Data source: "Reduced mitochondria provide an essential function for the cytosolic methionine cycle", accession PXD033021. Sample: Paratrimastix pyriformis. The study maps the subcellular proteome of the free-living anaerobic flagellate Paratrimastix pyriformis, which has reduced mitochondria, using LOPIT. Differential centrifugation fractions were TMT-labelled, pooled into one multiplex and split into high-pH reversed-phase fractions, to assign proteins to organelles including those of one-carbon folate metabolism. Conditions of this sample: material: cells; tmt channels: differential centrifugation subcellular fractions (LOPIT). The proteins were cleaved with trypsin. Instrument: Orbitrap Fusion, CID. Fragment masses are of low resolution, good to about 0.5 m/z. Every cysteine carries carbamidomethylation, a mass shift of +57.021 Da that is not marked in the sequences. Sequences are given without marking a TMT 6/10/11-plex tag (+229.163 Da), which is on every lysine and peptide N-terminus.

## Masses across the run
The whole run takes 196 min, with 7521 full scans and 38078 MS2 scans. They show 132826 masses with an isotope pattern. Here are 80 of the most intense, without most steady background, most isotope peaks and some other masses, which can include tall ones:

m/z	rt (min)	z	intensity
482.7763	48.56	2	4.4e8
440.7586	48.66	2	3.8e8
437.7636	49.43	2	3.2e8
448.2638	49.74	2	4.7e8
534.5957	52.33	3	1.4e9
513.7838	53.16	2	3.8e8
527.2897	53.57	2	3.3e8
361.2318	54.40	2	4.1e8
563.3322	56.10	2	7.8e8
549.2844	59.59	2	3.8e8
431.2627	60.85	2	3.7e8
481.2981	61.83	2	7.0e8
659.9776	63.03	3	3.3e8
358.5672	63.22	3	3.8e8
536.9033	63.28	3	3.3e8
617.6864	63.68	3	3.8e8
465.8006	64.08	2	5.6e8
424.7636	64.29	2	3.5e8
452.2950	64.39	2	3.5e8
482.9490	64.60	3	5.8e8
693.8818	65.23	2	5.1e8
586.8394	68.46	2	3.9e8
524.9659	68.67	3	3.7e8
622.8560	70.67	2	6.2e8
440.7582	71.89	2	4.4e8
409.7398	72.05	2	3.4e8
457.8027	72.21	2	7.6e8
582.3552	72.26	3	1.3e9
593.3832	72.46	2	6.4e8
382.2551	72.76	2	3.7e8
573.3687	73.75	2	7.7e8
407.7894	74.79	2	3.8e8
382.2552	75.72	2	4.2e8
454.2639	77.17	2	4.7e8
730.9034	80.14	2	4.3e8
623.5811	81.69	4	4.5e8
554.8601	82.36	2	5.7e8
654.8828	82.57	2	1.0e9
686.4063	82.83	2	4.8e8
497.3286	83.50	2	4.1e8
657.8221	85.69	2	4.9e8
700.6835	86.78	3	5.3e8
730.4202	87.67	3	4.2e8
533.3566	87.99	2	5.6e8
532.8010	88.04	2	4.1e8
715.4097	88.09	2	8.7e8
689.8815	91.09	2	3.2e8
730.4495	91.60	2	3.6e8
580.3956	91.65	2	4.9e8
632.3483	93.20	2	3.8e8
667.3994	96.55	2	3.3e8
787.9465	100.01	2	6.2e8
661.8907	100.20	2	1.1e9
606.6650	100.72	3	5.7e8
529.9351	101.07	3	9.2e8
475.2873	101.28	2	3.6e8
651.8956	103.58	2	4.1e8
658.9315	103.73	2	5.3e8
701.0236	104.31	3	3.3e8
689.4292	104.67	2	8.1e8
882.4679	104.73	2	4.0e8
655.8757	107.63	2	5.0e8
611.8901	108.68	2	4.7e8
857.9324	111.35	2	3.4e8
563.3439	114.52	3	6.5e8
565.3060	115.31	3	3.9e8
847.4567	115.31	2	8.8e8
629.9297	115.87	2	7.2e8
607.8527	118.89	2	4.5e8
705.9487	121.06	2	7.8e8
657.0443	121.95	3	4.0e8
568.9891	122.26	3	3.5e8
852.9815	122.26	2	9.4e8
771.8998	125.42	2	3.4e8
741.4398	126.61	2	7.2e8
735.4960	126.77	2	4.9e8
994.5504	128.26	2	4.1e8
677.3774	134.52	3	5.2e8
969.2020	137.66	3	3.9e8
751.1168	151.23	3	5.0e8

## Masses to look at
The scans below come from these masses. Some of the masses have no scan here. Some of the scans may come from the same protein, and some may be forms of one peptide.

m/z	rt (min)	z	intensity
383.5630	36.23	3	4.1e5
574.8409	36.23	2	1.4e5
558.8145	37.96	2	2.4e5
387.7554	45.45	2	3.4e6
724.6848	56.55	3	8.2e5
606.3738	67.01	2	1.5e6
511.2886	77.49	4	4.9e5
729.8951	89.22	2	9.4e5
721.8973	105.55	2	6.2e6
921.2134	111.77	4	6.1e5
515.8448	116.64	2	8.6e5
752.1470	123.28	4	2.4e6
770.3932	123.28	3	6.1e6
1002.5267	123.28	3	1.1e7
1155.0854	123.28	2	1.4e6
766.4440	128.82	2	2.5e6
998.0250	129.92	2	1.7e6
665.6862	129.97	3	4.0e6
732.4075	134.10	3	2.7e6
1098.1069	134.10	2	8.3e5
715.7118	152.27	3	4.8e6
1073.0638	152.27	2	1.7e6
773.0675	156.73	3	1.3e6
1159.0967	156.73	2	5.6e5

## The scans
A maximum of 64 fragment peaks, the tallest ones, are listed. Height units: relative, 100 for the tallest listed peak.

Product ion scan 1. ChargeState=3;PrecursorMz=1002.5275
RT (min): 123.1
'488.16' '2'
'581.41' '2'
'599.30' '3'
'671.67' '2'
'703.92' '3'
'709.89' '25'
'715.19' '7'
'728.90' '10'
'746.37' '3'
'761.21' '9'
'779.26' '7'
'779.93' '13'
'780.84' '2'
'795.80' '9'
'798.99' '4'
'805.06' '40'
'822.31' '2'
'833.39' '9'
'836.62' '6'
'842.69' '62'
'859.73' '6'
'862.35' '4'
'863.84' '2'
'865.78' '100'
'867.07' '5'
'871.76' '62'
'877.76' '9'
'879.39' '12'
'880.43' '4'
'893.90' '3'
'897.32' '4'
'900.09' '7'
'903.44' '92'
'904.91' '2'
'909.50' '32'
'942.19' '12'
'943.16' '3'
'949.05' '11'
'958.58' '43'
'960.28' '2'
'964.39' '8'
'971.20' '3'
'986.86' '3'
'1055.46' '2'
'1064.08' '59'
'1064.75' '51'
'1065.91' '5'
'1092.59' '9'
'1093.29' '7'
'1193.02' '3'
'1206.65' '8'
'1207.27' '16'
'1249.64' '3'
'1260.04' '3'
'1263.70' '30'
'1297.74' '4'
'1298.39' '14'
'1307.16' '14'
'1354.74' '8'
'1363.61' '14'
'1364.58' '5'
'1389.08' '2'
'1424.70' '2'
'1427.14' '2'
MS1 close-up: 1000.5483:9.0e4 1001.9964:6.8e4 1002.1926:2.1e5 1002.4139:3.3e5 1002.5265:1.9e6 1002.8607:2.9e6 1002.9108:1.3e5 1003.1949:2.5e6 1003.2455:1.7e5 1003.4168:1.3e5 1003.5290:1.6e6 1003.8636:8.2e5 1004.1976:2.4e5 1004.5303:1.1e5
Peaks accounted for: 822.31 is y7, 879.39 is y8 +G, 488.16 is b2 +EE, 779.93 is b7(2+), 877.76 is b9(2+) +PV, 942.19 is b10(2+) +E, 1064.08 is b12(2+) +ED, 709.89 is b12(3+), 1092.59 is b13(2+) +G, 728.90 is b13(3+), 761.21 is b14(3+) +P, 1206.65 is b15(2+) +M, 805.06 is b15(3+), 842.69 is b16(3+) +L, 1307.16 is b17(2+) +S, 871.76 is b17(3+), 1363.61 is b18(2+) +L, 909.50 is b18(3+), 958.58 is b19(3+) +F, 880.43 is y8 13C
Putative peptide: EEPKKEEPVEEDGPMLSLFD, probability 0.99

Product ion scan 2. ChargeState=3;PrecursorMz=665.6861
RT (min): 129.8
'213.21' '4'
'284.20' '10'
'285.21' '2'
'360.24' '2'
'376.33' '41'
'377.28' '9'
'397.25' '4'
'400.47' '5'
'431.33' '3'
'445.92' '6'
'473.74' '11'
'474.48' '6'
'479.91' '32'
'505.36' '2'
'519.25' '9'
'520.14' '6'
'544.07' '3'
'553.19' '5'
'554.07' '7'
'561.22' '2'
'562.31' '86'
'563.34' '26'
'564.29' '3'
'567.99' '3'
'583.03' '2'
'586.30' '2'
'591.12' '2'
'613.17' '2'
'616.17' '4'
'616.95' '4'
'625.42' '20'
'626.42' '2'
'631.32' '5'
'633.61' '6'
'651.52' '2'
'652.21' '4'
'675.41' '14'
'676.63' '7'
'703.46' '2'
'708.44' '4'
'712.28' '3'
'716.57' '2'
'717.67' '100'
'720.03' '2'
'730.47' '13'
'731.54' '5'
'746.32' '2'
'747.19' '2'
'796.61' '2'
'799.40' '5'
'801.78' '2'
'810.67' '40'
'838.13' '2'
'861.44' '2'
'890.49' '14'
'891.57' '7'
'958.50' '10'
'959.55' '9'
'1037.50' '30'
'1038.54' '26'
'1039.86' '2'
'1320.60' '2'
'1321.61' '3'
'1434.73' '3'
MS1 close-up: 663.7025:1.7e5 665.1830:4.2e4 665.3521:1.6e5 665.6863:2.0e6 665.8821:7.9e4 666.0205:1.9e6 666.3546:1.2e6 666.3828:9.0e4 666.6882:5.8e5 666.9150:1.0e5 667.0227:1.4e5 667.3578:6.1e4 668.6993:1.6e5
Peaks accounted for: 376.33 is y1 +K, 562.31 is y2 +W, 675.41 is y3 +L, 861.44 is y5 +DA, 431.33 is y5(2+), 958.50 is y6 +P, 479.91 is y6(2+), 633.61 is y8(2+) +CF, 631.32 is b4, 730.47 is b5 +V, 890.49 is b6 +C, 445.92 is b6(2+), 1037.50 is b7 +F, 519.25 is b7(2+), 567.99 is b8(2+) +P, 625.42 is b9(2+) +D, 1320.60 is b10 +A, 717.67 is b11(2+) +L, 810.67 is b12(2+) +W, 708.44 is b11-H2O(2+), 377.28 is y1 13C, 563.34 is y2 13C, 731.54 is b5 13C, 891.57 is b6 13C
Putative peptide: DQGTVCFPDALWK, probability 0.99

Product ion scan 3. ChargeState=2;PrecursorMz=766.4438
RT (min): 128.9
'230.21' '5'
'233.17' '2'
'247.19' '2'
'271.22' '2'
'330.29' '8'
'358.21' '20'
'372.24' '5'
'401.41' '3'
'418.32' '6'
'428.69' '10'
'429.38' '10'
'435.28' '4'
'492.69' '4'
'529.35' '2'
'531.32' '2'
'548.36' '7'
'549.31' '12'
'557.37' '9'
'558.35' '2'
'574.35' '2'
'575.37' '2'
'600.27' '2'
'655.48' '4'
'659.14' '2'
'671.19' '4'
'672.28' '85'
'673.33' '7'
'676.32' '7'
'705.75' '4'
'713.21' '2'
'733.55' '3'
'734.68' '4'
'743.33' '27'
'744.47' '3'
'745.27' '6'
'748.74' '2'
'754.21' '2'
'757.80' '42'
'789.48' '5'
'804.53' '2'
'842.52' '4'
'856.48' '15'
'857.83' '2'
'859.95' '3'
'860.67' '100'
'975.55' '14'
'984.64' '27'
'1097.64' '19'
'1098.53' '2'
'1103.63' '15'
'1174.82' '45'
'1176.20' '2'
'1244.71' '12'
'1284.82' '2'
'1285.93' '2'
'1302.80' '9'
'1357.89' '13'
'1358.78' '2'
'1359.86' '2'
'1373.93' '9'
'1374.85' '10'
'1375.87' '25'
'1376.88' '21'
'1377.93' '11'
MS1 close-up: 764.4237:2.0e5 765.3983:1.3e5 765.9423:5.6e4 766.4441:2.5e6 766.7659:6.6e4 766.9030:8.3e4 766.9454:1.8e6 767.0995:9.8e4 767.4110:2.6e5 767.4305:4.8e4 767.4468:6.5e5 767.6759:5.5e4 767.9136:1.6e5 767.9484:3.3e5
Peaks accounted for: 435.28 is y3 +FLR, 548.36 is y4 +L, 676.32 is y5 +Q, 789.48 is y6 +L, 860.67 is y7 +A, 975.55 is y8 +D, 1103.63 is y9 +Q, 1174.82 is y10 +A, 358.21 is b1 +Q, 429.38 is b2 +A, 557.37 is b3 +Q, 672.28 is b4 +D, 743.33 is b5 +A, 856.48 is b6 +L, 984.64 is b7 +Q, 1097.64 is b8 +L, 1244.71 is b9 +F, 1357.89 is b10 +L, 418.32 is y3-NH3, 531.32 is y4-NH3, 842.52 is y7-H2O, 655.48 is b4-NH3, 330.29 is a1, 401.41 is a2, 529.35 is a3, 757.80 is p-H2O(2+), 558.35 is b3 13C, 673.33 is b4 13C, 744.47 is b5 13C, 1098.53 is b8 13C, 1358.78 is b10 13C
Putative peptide: QAQDALQLFLR, probability 0.99

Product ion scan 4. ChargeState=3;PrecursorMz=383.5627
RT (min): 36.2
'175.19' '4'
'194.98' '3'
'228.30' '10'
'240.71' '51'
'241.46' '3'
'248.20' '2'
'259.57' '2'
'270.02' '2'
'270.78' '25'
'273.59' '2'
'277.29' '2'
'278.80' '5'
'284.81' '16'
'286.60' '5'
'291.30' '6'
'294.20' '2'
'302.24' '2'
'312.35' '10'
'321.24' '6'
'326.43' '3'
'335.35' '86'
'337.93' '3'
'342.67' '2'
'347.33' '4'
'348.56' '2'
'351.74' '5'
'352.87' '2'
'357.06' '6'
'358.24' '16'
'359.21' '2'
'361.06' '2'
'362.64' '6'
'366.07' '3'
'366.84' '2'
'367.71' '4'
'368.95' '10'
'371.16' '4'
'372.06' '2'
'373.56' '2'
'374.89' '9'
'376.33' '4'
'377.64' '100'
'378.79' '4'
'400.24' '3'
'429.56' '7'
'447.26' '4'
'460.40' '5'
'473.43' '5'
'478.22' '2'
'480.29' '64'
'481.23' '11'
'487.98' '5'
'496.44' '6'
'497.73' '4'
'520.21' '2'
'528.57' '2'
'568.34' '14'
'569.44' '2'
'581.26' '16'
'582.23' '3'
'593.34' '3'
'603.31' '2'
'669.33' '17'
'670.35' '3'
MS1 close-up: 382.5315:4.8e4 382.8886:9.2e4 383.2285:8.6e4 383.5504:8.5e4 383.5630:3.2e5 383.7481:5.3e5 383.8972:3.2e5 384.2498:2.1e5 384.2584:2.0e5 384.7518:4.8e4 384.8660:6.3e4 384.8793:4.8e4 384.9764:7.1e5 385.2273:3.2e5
Peaks accounted for: 175.19 is y1 +R, 312.35 is y2 +H, 480.29 is y4 +PA, 240.71 is y4(2+), 581.26 is y5 +T, 291.30 is y5(2+), 358.24 is b1 +Q, 228.30 is b2(2+) +P, 568.34 is b3 +L, 284.81 is b3(2+), 669.33 is b4 +T, 335.35 is b4(2+), 294.20 is y2-H2O, 374.89 is b5-H2O(2+), 377.64 is p-H2O(3+), 359.21 is b1 13C, 481.23 is y4 13C, 569.44 is b3 13C, 582.23 is y5 13C, 670.35 is b4 13C
Putative peptide: QPLTPAHR, probability 0.85; alternatively anything else, probability 0.15

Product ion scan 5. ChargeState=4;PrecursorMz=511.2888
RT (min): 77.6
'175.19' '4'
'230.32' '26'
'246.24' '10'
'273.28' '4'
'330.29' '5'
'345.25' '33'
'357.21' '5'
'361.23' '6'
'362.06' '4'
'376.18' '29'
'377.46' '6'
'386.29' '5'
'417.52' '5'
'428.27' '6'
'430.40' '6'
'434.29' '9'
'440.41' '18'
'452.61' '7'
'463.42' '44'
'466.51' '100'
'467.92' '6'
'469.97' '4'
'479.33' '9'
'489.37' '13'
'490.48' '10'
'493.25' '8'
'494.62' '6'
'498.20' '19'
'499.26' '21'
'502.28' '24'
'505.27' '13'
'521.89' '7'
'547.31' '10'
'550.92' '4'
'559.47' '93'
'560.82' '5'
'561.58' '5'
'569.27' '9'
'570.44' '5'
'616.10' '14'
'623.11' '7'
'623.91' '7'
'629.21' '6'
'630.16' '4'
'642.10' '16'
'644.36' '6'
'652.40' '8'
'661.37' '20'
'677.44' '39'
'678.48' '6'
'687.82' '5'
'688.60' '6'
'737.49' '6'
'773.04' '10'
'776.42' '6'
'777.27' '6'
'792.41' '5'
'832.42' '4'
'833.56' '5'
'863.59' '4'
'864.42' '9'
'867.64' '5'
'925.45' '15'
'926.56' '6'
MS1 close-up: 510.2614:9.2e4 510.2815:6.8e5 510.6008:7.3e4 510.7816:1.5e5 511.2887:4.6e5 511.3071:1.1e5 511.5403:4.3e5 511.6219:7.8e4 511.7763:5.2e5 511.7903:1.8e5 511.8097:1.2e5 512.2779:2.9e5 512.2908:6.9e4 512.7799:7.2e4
Peaks accounted for: 175.19 is y1 +R, 361.23 is y3 +AD, 498.20 is y4 +H, 569.27 is y5 +A, 925.45 is y8 +PCV, 463.42 is y8(2+), 642.10 is y9(2+) +K, 499.26 is y11(3+) +NV, 833.56 is y13(2+) +GL, 434.29 is b2 +FG, 547.31 is b3 +L, 661.37 is b4 +N, 559.47 is b6(2+) +VK, 737.49 is b9(2+) +PCV, 773.04 is b10(2+) +A, 644.36 is b4-NH3, 926.56 is y8 13C
Putative peptide: FGLNVKPCVAHADR, probability 0.99

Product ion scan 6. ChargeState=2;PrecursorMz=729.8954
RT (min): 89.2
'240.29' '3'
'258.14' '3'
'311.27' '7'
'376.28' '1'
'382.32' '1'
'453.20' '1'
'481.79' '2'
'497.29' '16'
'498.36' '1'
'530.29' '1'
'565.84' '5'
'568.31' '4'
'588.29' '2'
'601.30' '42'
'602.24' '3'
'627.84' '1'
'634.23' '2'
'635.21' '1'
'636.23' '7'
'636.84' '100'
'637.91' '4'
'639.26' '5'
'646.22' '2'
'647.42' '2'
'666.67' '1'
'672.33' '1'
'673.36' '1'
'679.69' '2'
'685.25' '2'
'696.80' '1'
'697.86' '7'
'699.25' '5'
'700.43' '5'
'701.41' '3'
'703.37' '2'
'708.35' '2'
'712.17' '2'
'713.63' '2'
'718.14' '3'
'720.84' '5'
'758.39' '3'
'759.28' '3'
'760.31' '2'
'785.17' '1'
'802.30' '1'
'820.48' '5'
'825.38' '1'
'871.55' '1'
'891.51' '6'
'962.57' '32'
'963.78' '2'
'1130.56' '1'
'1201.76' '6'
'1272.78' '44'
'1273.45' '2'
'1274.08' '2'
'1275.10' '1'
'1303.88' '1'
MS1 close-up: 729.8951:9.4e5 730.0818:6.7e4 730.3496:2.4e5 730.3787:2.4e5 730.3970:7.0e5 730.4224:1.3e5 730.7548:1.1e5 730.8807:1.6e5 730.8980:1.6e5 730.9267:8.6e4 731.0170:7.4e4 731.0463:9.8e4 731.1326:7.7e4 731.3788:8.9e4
Peaks accounted for: 258.14 is y3 +APA, 497.29 is y6 +PAA, 568.31 is y7 +A, 639.26 is y8 +A, 634.23 is b4, 820.48 is b6 +SV, 891.51 is b7 +A, 962.57 is b8 +A, 1201.76 is b11 +PAA, 1272.78 is b12 +A, 311.27 is y4-H2O, 720.84 is p-H2O(2+), 498.36 is y6 13C
Putative peptide: M(+15.99)ASVSVAAPAAAPA, probability 0.99

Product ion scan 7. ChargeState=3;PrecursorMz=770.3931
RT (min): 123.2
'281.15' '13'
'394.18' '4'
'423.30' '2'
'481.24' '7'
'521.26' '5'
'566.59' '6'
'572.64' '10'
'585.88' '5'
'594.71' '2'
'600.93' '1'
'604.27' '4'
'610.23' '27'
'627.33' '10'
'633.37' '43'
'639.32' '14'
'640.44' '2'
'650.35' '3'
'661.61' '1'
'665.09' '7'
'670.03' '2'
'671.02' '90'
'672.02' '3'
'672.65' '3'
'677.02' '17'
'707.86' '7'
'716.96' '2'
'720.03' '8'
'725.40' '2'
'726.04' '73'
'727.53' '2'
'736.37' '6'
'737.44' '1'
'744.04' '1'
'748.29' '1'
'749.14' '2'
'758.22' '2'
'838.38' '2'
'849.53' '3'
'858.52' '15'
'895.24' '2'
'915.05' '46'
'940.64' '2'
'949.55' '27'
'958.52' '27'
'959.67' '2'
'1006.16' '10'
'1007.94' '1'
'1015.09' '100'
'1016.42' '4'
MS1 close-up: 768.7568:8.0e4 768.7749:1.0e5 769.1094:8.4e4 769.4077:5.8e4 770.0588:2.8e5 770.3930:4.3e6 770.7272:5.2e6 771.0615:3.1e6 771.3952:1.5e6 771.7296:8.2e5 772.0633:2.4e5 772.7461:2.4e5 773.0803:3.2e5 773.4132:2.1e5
Relative to scan 1, this peptide measures about 696.40 Da lighter. Moved by the same mass, divided by the ion's charge: that scan's b15(2+) to 858.52 (b11(2+) here), b17(2+) to 958.52 (b13(2+) here), b18(2+) to 1015.09 (b14(2+) here).
Peaks accounted for: 281.15 is y2 +FD, 394.18 is y3 +L, 481.24 is y4 +S, 423.30 is b3(2+) +KEE, 521.26 is b5(2+) +PV, 585.88 is b6(2+) +E, 650.35 is b7(2+) +E, 707.86 is b8(2+) +D, 736.37 is b9(2+) +G, 858.52 is b11(2+) +PM(+15.99), 915.05 is b12(2+) +L, 958.52 is b13(2+) +S, 1015.09 is b14(2+) +L, 727.53 is b9-H2O(2+), 849.53 is b11-H2O(2+), 949.55 is b13-H2O(2+), 1006.16 is b14-H2O(2+)
Putative peptide: KEEPVEEDGPM(+15.99)LSLFD, probability 0.99

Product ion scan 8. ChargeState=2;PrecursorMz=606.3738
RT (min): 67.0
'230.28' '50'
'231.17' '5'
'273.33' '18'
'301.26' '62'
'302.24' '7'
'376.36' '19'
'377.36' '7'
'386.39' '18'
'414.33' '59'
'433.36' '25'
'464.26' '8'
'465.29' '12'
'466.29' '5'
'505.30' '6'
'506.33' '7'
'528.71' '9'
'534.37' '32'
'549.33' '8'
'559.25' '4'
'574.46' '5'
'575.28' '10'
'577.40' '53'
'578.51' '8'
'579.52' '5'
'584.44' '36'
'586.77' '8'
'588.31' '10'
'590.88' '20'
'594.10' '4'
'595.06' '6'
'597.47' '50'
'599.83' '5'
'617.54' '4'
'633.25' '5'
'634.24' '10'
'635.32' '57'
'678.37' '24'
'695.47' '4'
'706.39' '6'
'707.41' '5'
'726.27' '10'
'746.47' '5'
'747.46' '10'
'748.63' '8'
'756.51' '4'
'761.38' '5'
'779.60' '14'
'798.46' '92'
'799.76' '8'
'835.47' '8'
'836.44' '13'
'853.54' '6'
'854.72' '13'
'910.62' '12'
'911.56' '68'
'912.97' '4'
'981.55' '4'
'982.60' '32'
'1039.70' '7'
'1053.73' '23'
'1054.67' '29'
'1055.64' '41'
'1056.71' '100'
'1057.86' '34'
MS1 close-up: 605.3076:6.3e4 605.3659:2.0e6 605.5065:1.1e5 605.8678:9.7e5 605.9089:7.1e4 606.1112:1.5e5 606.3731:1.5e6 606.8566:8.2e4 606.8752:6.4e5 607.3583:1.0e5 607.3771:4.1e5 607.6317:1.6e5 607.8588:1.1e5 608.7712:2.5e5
Peaks accounted for: 376.36 is y1 +K, 433.36 is y2 +G, 534.37 is y3 +T, 635.32 is y4 +T, 798.46 is y5 +Y, 911.56 is y6 +I, 301.26 is b1 +A, 414.33 is b2 +I, 577.40 is b3 +Y, 678.37 is b4 +T, 779.60 is b5 +T, 836.44 is b6 +G, 617.54 is y4-H2O, 559.25 is b3-H2O, 761.38 is b5-H2O, 273.33 is a1, 386.39 is a2, 549.33 is a3, 597.47 is p-H2O(2+), 377.36 is y1 13C, 578.51 is b3 13C
Putative peptide: AIYTTGK, probability 0.99

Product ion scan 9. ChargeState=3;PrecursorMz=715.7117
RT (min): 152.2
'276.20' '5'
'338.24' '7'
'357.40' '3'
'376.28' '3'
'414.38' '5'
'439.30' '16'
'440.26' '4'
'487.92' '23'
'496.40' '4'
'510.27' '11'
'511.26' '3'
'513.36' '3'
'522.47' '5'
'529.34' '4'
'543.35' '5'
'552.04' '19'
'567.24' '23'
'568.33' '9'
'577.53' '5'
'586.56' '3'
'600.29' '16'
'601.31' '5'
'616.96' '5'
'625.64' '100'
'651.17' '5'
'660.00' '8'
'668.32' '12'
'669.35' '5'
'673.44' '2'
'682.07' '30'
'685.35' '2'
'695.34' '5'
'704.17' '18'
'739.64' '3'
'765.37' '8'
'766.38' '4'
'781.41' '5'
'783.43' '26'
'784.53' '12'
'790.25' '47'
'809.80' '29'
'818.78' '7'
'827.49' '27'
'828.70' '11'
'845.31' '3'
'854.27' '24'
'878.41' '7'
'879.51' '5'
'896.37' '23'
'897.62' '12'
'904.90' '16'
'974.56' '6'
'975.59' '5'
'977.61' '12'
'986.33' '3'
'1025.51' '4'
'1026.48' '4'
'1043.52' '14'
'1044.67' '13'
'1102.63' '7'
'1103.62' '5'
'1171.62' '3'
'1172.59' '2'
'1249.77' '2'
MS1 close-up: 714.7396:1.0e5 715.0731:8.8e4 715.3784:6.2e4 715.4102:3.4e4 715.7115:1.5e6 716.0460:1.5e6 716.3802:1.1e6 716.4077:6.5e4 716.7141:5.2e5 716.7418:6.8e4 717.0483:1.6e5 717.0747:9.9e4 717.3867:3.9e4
Peaks accounted for: 338.24 is y2 +YR, 439.30 is y3 +T, 510.27 is y4 +A, 567.24 is y5 +G, 668.32 is y6 +T, 783.43 is y7 +D, 896.37 is y8 +L, 1043.52 is y9 +F, 522.47 is y9(2+), 1171.62 is y10 +Q, 660.00 is y11(2+) +F, 414.38 is b2 +LA, 529.34 is b3 +D, 600.29 is b4 +A, 827.49 is b6 +LN, 974.56 is b7 +F, 487.92 is b7(2+), 1102.63 is b8 +Q, 552.04 is b8(2+), 1249.77 is b9 +F, 625.64 is b9(2+), 682.07 is b10(2+) +L, 790.25 is b12(2+) +DT, 854.27 is b14(2+) +GA, 904.90 is b15(2+) +T, 765.37 is y7-H2O, 878.41 is y8-H2O, 1025.51 is y9-H2O, 695.34 is b5-H2O, 440.26 is y3 13C, 568.33 is y5 13C, 601.31 is b4 13C, 669.35 is y6 13C, 784.53 is y7 13C, 879.51 is y8-H2O 13C, 1103.62 is b8 13C, 1172.59 is y10 13C
Putative peptide: LADALNFQFLDTGATYR, probability 0.99

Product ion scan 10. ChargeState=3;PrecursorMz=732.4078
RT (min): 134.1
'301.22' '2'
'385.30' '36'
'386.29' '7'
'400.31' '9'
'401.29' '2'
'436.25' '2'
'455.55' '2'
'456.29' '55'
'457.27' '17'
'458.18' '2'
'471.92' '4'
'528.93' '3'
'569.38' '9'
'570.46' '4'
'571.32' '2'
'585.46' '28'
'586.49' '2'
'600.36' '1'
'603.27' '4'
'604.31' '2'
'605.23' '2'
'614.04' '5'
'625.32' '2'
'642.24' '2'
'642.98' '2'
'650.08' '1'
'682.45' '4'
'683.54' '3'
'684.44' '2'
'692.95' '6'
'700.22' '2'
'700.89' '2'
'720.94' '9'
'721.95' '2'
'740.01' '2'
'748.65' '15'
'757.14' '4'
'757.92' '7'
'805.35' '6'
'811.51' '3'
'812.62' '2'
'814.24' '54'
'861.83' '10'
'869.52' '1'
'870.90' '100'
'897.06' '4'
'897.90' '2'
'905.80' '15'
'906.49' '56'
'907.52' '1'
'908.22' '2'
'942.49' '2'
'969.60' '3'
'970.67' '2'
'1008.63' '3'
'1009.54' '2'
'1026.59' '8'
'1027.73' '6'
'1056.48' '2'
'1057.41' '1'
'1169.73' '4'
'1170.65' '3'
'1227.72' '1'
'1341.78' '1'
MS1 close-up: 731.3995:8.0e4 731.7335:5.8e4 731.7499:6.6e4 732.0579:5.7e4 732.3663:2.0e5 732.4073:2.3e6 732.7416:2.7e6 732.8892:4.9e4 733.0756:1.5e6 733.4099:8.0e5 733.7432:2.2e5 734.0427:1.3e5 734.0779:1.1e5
Peaks accounted for: 385.30 is y3 +PLR, 456.29 is y4 +A, 569.38 is y5 +L, 682.45 is y6 +I, 811.51 is y7 +E, 969.60 is y9 +GT, 1026.59 is y10 +G, 301.22 is b1 +A, 400.31 is b2 +V, 625.32 is b4 +PQ, 942.49 is b7 +MDA, 1056.48 is b8 +N, 1169.73 is b9 +L, 585.46 is b9(2+), 614.04 is b10(2+) +G, 692.95 is b12(2+) +GT, 814.24 is b14(2+) +EI, 870.90 is b15(2+) +L, 905.80 is b16(2+) +A, 1008.63 is y10-H2O, 748.65 is b13-H2O(2+), 897.06 is b16-H2O(2+), 861.83 is b15-H2O(2+) or b15-NH3(2+), 386.29 is y3 13C, 401.29 is b2 13C, 457.27 is y4 13C, 812.62 is y7 13C, 970.67 is y9 13C, 1009.54 is y10-H2O 13C, 1027.73 is y10 13C, 1057.41 is b8 13C, 1170.65 is b9 13C
Putative peptide: AVPQMDANLGGTEILAPLR, probability 0.99

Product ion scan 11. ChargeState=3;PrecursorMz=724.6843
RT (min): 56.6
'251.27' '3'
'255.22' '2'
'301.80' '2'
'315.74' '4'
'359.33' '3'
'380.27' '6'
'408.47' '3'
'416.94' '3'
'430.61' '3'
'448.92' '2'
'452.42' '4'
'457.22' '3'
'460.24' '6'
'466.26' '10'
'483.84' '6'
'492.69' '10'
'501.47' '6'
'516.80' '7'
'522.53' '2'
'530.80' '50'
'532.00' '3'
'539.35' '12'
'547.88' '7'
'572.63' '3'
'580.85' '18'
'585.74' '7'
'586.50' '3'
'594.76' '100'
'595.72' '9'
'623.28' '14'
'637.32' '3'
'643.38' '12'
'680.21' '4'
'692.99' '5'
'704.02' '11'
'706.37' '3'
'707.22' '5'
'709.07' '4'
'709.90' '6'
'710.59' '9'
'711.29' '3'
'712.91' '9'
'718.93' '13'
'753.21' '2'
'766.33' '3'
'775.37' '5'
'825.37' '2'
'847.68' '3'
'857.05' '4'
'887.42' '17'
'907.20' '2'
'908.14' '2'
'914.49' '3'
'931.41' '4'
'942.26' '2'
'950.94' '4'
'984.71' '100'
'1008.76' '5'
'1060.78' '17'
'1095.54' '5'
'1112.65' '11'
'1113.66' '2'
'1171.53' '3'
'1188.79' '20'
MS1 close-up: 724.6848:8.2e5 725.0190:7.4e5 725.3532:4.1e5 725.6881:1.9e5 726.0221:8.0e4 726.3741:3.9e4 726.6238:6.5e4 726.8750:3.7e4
Peaks accounted for: 359.33 is y3 +SPR, 460.24 is y4 +T, 623.28 is y5 +Y, 887.42 is y7 +YT, 984.71 is y8 +P, 492.69 is y8(2+), 1112.65 is y9 +Q, 501.47 is b2 +RD, 466.26 is b6(2+), 1060.78 is b7 +E, 530.80 is b7(2+), 1188.79 is b8 +Q, 594.76 is b8(2+), 643.38 is b9(2+) +P, 857.05 is b12(2+) +YTY, 255.22 is y2-NH3, 914.49 is b6-NH3, 718.93 is p-H2O(3+), 1113.66 is y9 13C
Putative peptide: RDEETAEQPYTYTSPR, probability 0.99

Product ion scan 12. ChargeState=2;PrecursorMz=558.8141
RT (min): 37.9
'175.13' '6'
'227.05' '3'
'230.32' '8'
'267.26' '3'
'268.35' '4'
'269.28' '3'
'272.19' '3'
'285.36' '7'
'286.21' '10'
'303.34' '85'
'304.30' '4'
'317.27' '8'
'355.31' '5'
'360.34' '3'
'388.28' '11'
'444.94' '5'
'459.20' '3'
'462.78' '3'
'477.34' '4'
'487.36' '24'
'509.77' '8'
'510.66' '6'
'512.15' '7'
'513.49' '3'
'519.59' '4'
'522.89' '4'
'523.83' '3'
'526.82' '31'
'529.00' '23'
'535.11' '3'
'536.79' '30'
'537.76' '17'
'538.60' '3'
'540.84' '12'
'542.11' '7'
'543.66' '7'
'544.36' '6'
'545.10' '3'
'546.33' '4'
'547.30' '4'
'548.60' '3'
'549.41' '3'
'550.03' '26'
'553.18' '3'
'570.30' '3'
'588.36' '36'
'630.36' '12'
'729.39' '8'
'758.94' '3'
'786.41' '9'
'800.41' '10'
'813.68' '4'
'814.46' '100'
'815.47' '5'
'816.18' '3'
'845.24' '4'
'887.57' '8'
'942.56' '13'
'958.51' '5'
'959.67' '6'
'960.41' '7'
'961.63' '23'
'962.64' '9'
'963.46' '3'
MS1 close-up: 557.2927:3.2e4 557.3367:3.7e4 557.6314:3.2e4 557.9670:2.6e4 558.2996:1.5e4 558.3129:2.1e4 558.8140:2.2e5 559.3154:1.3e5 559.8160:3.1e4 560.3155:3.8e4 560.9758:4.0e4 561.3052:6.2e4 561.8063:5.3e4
Peaks accounted for: 175.13 is y1 +R, 303.34 is y2 +Q, 630.36 is y5 +TPE, 729.39 is y6 +V, 800.41 is y7 +A, 317.27 is b1 +S, 388.28 is b2 +A, 487.36 is b3 +V, 588.36 is b4 +T, 814.46 is b6 +PE, 942.56 is b7 +Q, 286.21 is y2-NH3, 570.30 is b4-H2O, 360.34 is a2, 550.03 is p-H2O(2+), 815.47 is b6 13C
Putative peptide: SAVTPEQR, probability 0.90

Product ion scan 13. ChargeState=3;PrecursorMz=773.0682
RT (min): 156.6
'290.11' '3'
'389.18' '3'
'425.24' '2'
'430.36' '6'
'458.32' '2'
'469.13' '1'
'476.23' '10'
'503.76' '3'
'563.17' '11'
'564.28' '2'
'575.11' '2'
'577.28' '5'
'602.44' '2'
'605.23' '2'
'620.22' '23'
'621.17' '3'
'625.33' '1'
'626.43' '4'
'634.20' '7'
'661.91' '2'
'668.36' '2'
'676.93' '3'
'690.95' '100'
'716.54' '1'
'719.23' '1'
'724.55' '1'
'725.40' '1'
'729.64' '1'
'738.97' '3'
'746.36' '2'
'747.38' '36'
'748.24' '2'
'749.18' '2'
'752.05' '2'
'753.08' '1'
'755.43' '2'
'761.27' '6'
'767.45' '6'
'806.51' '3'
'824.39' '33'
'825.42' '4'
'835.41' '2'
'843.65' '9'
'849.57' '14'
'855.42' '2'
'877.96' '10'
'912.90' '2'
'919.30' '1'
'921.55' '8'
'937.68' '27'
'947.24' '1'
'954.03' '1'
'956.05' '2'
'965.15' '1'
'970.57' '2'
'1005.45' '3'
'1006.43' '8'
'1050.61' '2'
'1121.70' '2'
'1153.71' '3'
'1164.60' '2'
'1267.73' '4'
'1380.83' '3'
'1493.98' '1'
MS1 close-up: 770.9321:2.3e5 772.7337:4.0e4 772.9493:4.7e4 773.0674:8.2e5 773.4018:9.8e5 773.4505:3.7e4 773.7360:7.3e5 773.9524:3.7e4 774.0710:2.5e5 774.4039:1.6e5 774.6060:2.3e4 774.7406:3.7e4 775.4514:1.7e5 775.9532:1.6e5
Peaks accounted for: 290.11 is y2 +DR, 389.18 is y3 +V, 476.23 is y4 +S, 563.17 is y5 +S, 620.22 is y6 +G, 824.39 is y8 +GF, 937.68 is y9 +I, 1050.61 is y10 +I, 1164.60 is y11 +N, 430.36 is b2 +SL, 626.43 is b4 +PV, 843.65 is b6 +GC, 1006.43 is b7 +Y, 1153.71 is b8 +F, 1267.73 is b9 +N, 1380.83 is b10 +I, 690.95 is b10(2+), 747.38 is b11(2+) +I, 849.57 is b13(2+) +GF, 877.96 is b14(2+) +G, 921.55 is b15(2+) +S, 458.32 is y4-H2O, 806.51 is y8-H2O, 956.05 is b16-H2O(2+), 564.28 is y5 13C, 621.17 is y6 13C
Putative peptide: SLPVGCYFNIIGFGSSVDR, probability 0.99

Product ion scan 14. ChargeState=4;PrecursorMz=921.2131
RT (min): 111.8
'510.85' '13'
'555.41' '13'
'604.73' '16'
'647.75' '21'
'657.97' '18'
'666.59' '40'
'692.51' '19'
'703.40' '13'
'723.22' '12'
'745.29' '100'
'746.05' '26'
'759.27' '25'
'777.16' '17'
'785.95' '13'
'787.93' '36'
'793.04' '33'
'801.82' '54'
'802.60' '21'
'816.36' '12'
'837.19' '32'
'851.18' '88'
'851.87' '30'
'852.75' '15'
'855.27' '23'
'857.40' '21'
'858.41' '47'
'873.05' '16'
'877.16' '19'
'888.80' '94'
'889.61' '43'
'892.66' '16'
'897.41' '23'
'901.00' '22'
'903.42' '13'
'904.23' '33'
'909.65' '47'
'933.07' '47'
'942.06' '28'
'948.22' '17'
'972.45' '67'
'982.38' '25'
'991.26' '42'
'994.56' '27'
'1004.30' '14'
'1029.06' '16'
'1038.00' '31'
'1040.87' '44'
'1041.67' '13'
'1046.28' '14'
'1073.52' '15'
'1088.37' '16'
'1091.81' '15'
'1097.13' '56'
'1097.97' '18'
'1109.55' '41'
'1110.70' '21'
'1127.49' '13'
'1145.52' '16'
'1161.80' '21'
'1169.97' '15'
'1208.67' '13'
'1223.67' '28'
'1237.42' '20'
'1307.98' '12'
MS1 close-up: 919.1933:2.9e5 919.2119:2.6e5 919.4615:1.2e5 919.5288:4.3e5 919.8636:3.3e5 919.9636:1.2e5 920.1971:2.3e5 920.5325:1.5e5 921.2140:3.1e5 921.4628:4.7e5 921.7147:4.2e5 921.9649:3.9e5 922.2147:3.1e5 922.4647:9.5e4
Peaks accounted for: 759.27 is y6, 858.41 is y7 +V, 972.45 is y8 +N, 1109.55 is y9 +H, 1208.67 is y10 +V, 909.65 is y17(2+), 991.26 is y18(2+) +Y, 1040.87 is y19(2+) +V, 1097.13 is y20(2+) +I, 1161.80 is y21(2+) +E, 994.56 is b6, 1223.67 is b8 +ND, 745.29 is b10(2+) +HE, 801.82 is b11(2+) +I, 933.07 is b13(2+) +VY, 1038.00 is b15(2+) +PI, 1073.52 is b16(2+) +A, 904.23 is b22(3+), 1029.06 is b15-H2O(2+), 1110.70 is y9 13C
Putative peptide: N(+0.98)NVCYLNDHEIVYPIAGTAVVHNVVNNEQR, probability 0.50; alternatively NN(+0.98)VCYLNDHEIVYPIAGTAVVHNVVNNEQR, probability 0.35; alternatively NNVCYLN(+0.98)DHEIVYPIAGTAVVHNVVNNEQR, probability 0.10
These differ only in where the modification sits.

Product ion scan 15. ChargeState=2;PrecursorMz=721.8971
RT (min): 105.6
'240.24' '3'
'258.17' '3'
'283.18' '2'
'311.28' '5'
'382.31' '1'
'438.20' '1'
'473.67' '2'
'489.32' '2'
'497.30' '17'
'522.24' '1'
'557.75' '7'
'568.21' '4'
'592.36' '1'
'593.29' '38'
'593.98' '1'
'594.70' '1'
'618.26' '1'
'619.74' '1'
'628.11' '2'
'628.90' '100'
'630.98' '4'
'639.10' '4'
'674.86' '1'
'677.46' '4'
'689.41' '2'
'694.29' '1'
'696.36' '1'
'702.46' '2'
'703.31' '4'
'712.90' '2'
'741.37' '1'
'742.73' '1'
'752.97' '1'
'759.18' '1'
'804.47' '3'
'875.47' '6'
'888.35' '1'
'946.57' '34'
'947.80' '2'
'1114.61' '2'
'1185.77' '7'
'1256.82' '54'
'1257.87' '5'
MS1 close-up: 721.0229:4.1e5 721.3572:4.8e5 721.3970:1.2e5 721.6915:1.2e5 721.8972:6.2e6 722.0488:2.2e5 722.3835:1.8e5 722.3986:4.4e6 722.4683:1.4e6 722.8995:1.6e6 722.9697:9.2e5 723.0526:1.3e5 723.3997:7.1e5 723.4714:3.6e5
Compared with scan 6, this peptide measures about 16.00 Da lighter. Recurring here: scan 6's y3, y6 and y7. Shifted by that mass: scan 6's b6 to 804.47, b7 to 875.47, b8 to 946.57, b11 to 1185.77, b12 to 1256.82.
Peaks accounted for: 258.17 is y3 +APA, 497.30 is y6 +PAA, 568.21 is y7 +A, 804.47 is b6, 875.47 is b7 +A, 946.57 is b8 +A, 1114.61 is b10 +PA, 1185.77 is b11 +A, 1256.82 is b12 +A, 240.24 is y3-H2O, 311.28 is y4-H2O, 677.46 is a5, 1257.87 is b12 13C
Putative peptide: MASVSVAAPAAAPA, probability 0.99

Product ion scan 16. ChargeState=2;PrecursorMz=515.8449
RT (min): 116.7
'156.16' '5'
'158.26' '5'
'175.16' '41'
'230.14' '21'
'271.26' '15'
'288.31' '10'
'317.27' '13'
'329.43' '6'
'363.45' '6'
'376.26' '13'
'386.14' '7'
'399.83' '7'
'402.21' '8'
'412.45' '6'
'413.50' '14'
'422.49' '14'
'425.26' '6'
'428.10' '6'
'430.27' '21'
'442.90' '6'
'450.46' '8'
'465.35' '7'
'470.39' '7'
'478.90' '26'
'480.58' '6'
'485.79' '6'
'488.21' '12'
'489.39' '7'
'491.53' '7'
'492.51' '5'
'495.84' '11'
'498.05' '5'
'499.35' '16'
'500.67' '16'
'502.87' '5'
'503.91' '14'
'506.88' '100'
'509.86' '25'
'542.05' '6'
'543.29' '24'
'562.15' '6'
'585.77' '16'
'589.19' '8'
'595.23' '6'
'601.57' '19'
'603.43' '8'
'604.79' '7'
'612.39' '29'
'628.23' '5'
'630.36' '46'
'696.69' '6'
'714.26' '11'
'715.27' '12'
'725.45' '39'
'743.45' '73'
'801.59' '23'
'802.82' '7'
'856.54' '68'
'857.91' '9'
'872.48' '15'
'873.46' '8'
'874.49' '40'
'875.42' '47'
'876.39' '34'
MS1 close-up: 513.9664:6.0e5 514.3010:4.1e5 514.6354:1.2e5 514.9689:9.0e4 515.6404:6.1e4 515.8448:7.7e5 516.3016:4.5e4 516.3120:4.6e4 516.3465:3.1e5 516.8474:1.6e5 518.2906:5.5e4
Peaks accounted for: 175.16 is y1 +R, 288.31 is y2 +L, 488.21 is y4 +SI, 317.27 is b1 +S, 430.27 is b2 +L, 543.29 is b3 +L, 630.36 is b4 +S, 743.45 is b5 +I, 856.54 is b6 +L, 612.39 is b4-H2O, 725.45 is b5-H2O, 402.21 is a2, 506.88 is p-H2O(2+)
Putative peptide: SLLSILR, probability 0.98

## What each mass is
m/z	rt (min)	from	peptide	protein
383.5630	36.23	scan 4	QPLTPAHR	von Willebrand factor type A domain (A0ABQ8USR7)
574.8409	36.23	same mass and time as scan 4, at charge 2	QPLTPAHR	von Willebrand factor type A domain (A0ABQ8USR7)
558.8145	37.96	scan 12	SAVTPEQR	DNA helicase (A0ABQ8UJ77)
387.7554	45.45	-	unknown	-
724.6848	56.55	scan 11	RDEETAEQPYTYTSPR	DNA helicase (A0ABQ8UJ77)
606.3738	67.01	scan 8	AIYTTGK	DNA helicase (A0ABQ8UJ77)
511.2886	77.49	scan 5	FGLNVKPCVAHADR	von Willebrand factor type A domain (A0ABQ8USR7)
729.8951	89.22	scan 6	M(+15.99)ASVSVAAPAAAPA	Large subunit ribosomal protein LP2 (A0ABQ8UFR8)
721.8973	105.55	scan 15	MASVSVAAPAAAPA	Large subunit ribosomal protein LP2 (A0ABQ8UFR8)
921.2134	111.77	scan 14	N(+0.98)NVCYLNDHEIVYPIAGTAVVHNVVNNEQR (site uncertain)	77 kDa echinoderm microtubule-associated protein (A0ABQ8UN01)
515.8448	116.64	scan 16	SLLSILR	DNA helicase (A0ABQ8UJ77)
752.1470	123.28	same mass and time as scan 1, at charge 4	EEPKKEEPVEEDGPMLSLFD	Large subunit ribosomal protein LP2 (A0ABQ8UFR8)
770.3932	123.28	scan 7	KEEPVEEDGPM(+15.99)LSLFD	Large subunit ribosomal protein LP2 (A0ABQ8UFR8)
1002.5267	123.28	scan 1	EEPKKEEPVEEDGPMLSLFD	Large subunit ribosomal protein LP2 (A0ABQ8UFR8)
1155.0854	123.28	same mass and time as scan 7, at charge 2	KEEPVEEDGPM(+15.99)LSLFD	Large subunit ribosomal protein LP2 (A0ABQ8UFR8)
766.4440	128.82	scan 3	QAQDALQLFLR	von Willebrand factor type A domain (A0ABQ8USR7)
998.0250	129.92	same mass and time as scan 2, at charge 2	DQGTVCFPDALWK	(d)CMP kinase (A0ABQ8USD4)
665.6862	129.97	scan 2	DQGTVCFPDALWK	(d)CMP kinase (A0ABQ8USD4)
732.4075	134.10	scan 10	AVPQMDANLGGTEILAPLR	von Willebrand factor type A domain (A0ABQ8USR7)
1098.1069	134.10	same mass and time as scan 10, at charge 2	AVPQMDANLGGTEILAPLR	von Willebrand factor type A domain (A0ABQ8USR7)
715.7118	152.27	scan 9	LADALNFQFLDTGATYR	(d)CMP kinase (A0ABQ8USD4)
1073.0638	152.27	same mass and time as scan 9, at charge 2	LADALNFQFLDTGATYR	(d)CMP kinase (A0ABQ8USD4)
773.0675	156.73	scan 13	SLPVGCYFNIIGFGSSVDR	von Willebrand factor type A domain (A0ABQ8USR7)
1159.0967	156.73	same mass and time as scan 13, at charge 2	SLPVGCYFNIIGFGSSVDR	von Willebrand factor type A domain (A0ABQ8USR7)

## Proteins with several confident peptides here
- Scans 1, 6, 7 and 15: 3 peptides of Large subunit ribosomal protein LP2 (PAPYR_6855, A0ABQ8UFR8). These scans cover residues 135-148 and 166-185 of its 185 residues.
- Scans 2 and 9: 2 peptides of (d)CMP kinase (PAPYR_1204, A0ABQ8USD4). These scans cover residues 25-41 and 130-142 of its 233 residues.
- Scans 3, 4, 5, 10 and 13: 5 peptides of von Willebrand factor type A domain (PAPYR_1358, A0ABQ8USR7). These scans cover residues 14-27, 353-382, 401-419 and 849-856 of its 952 residues.
- Scans 8, 11, 12 and 16: 4 peptides of DNA helicase (PAPYR_6963, A0ABQ8UJ77). These scans cover residues 253-260, 343-349 and 558-580 of its 668 residues.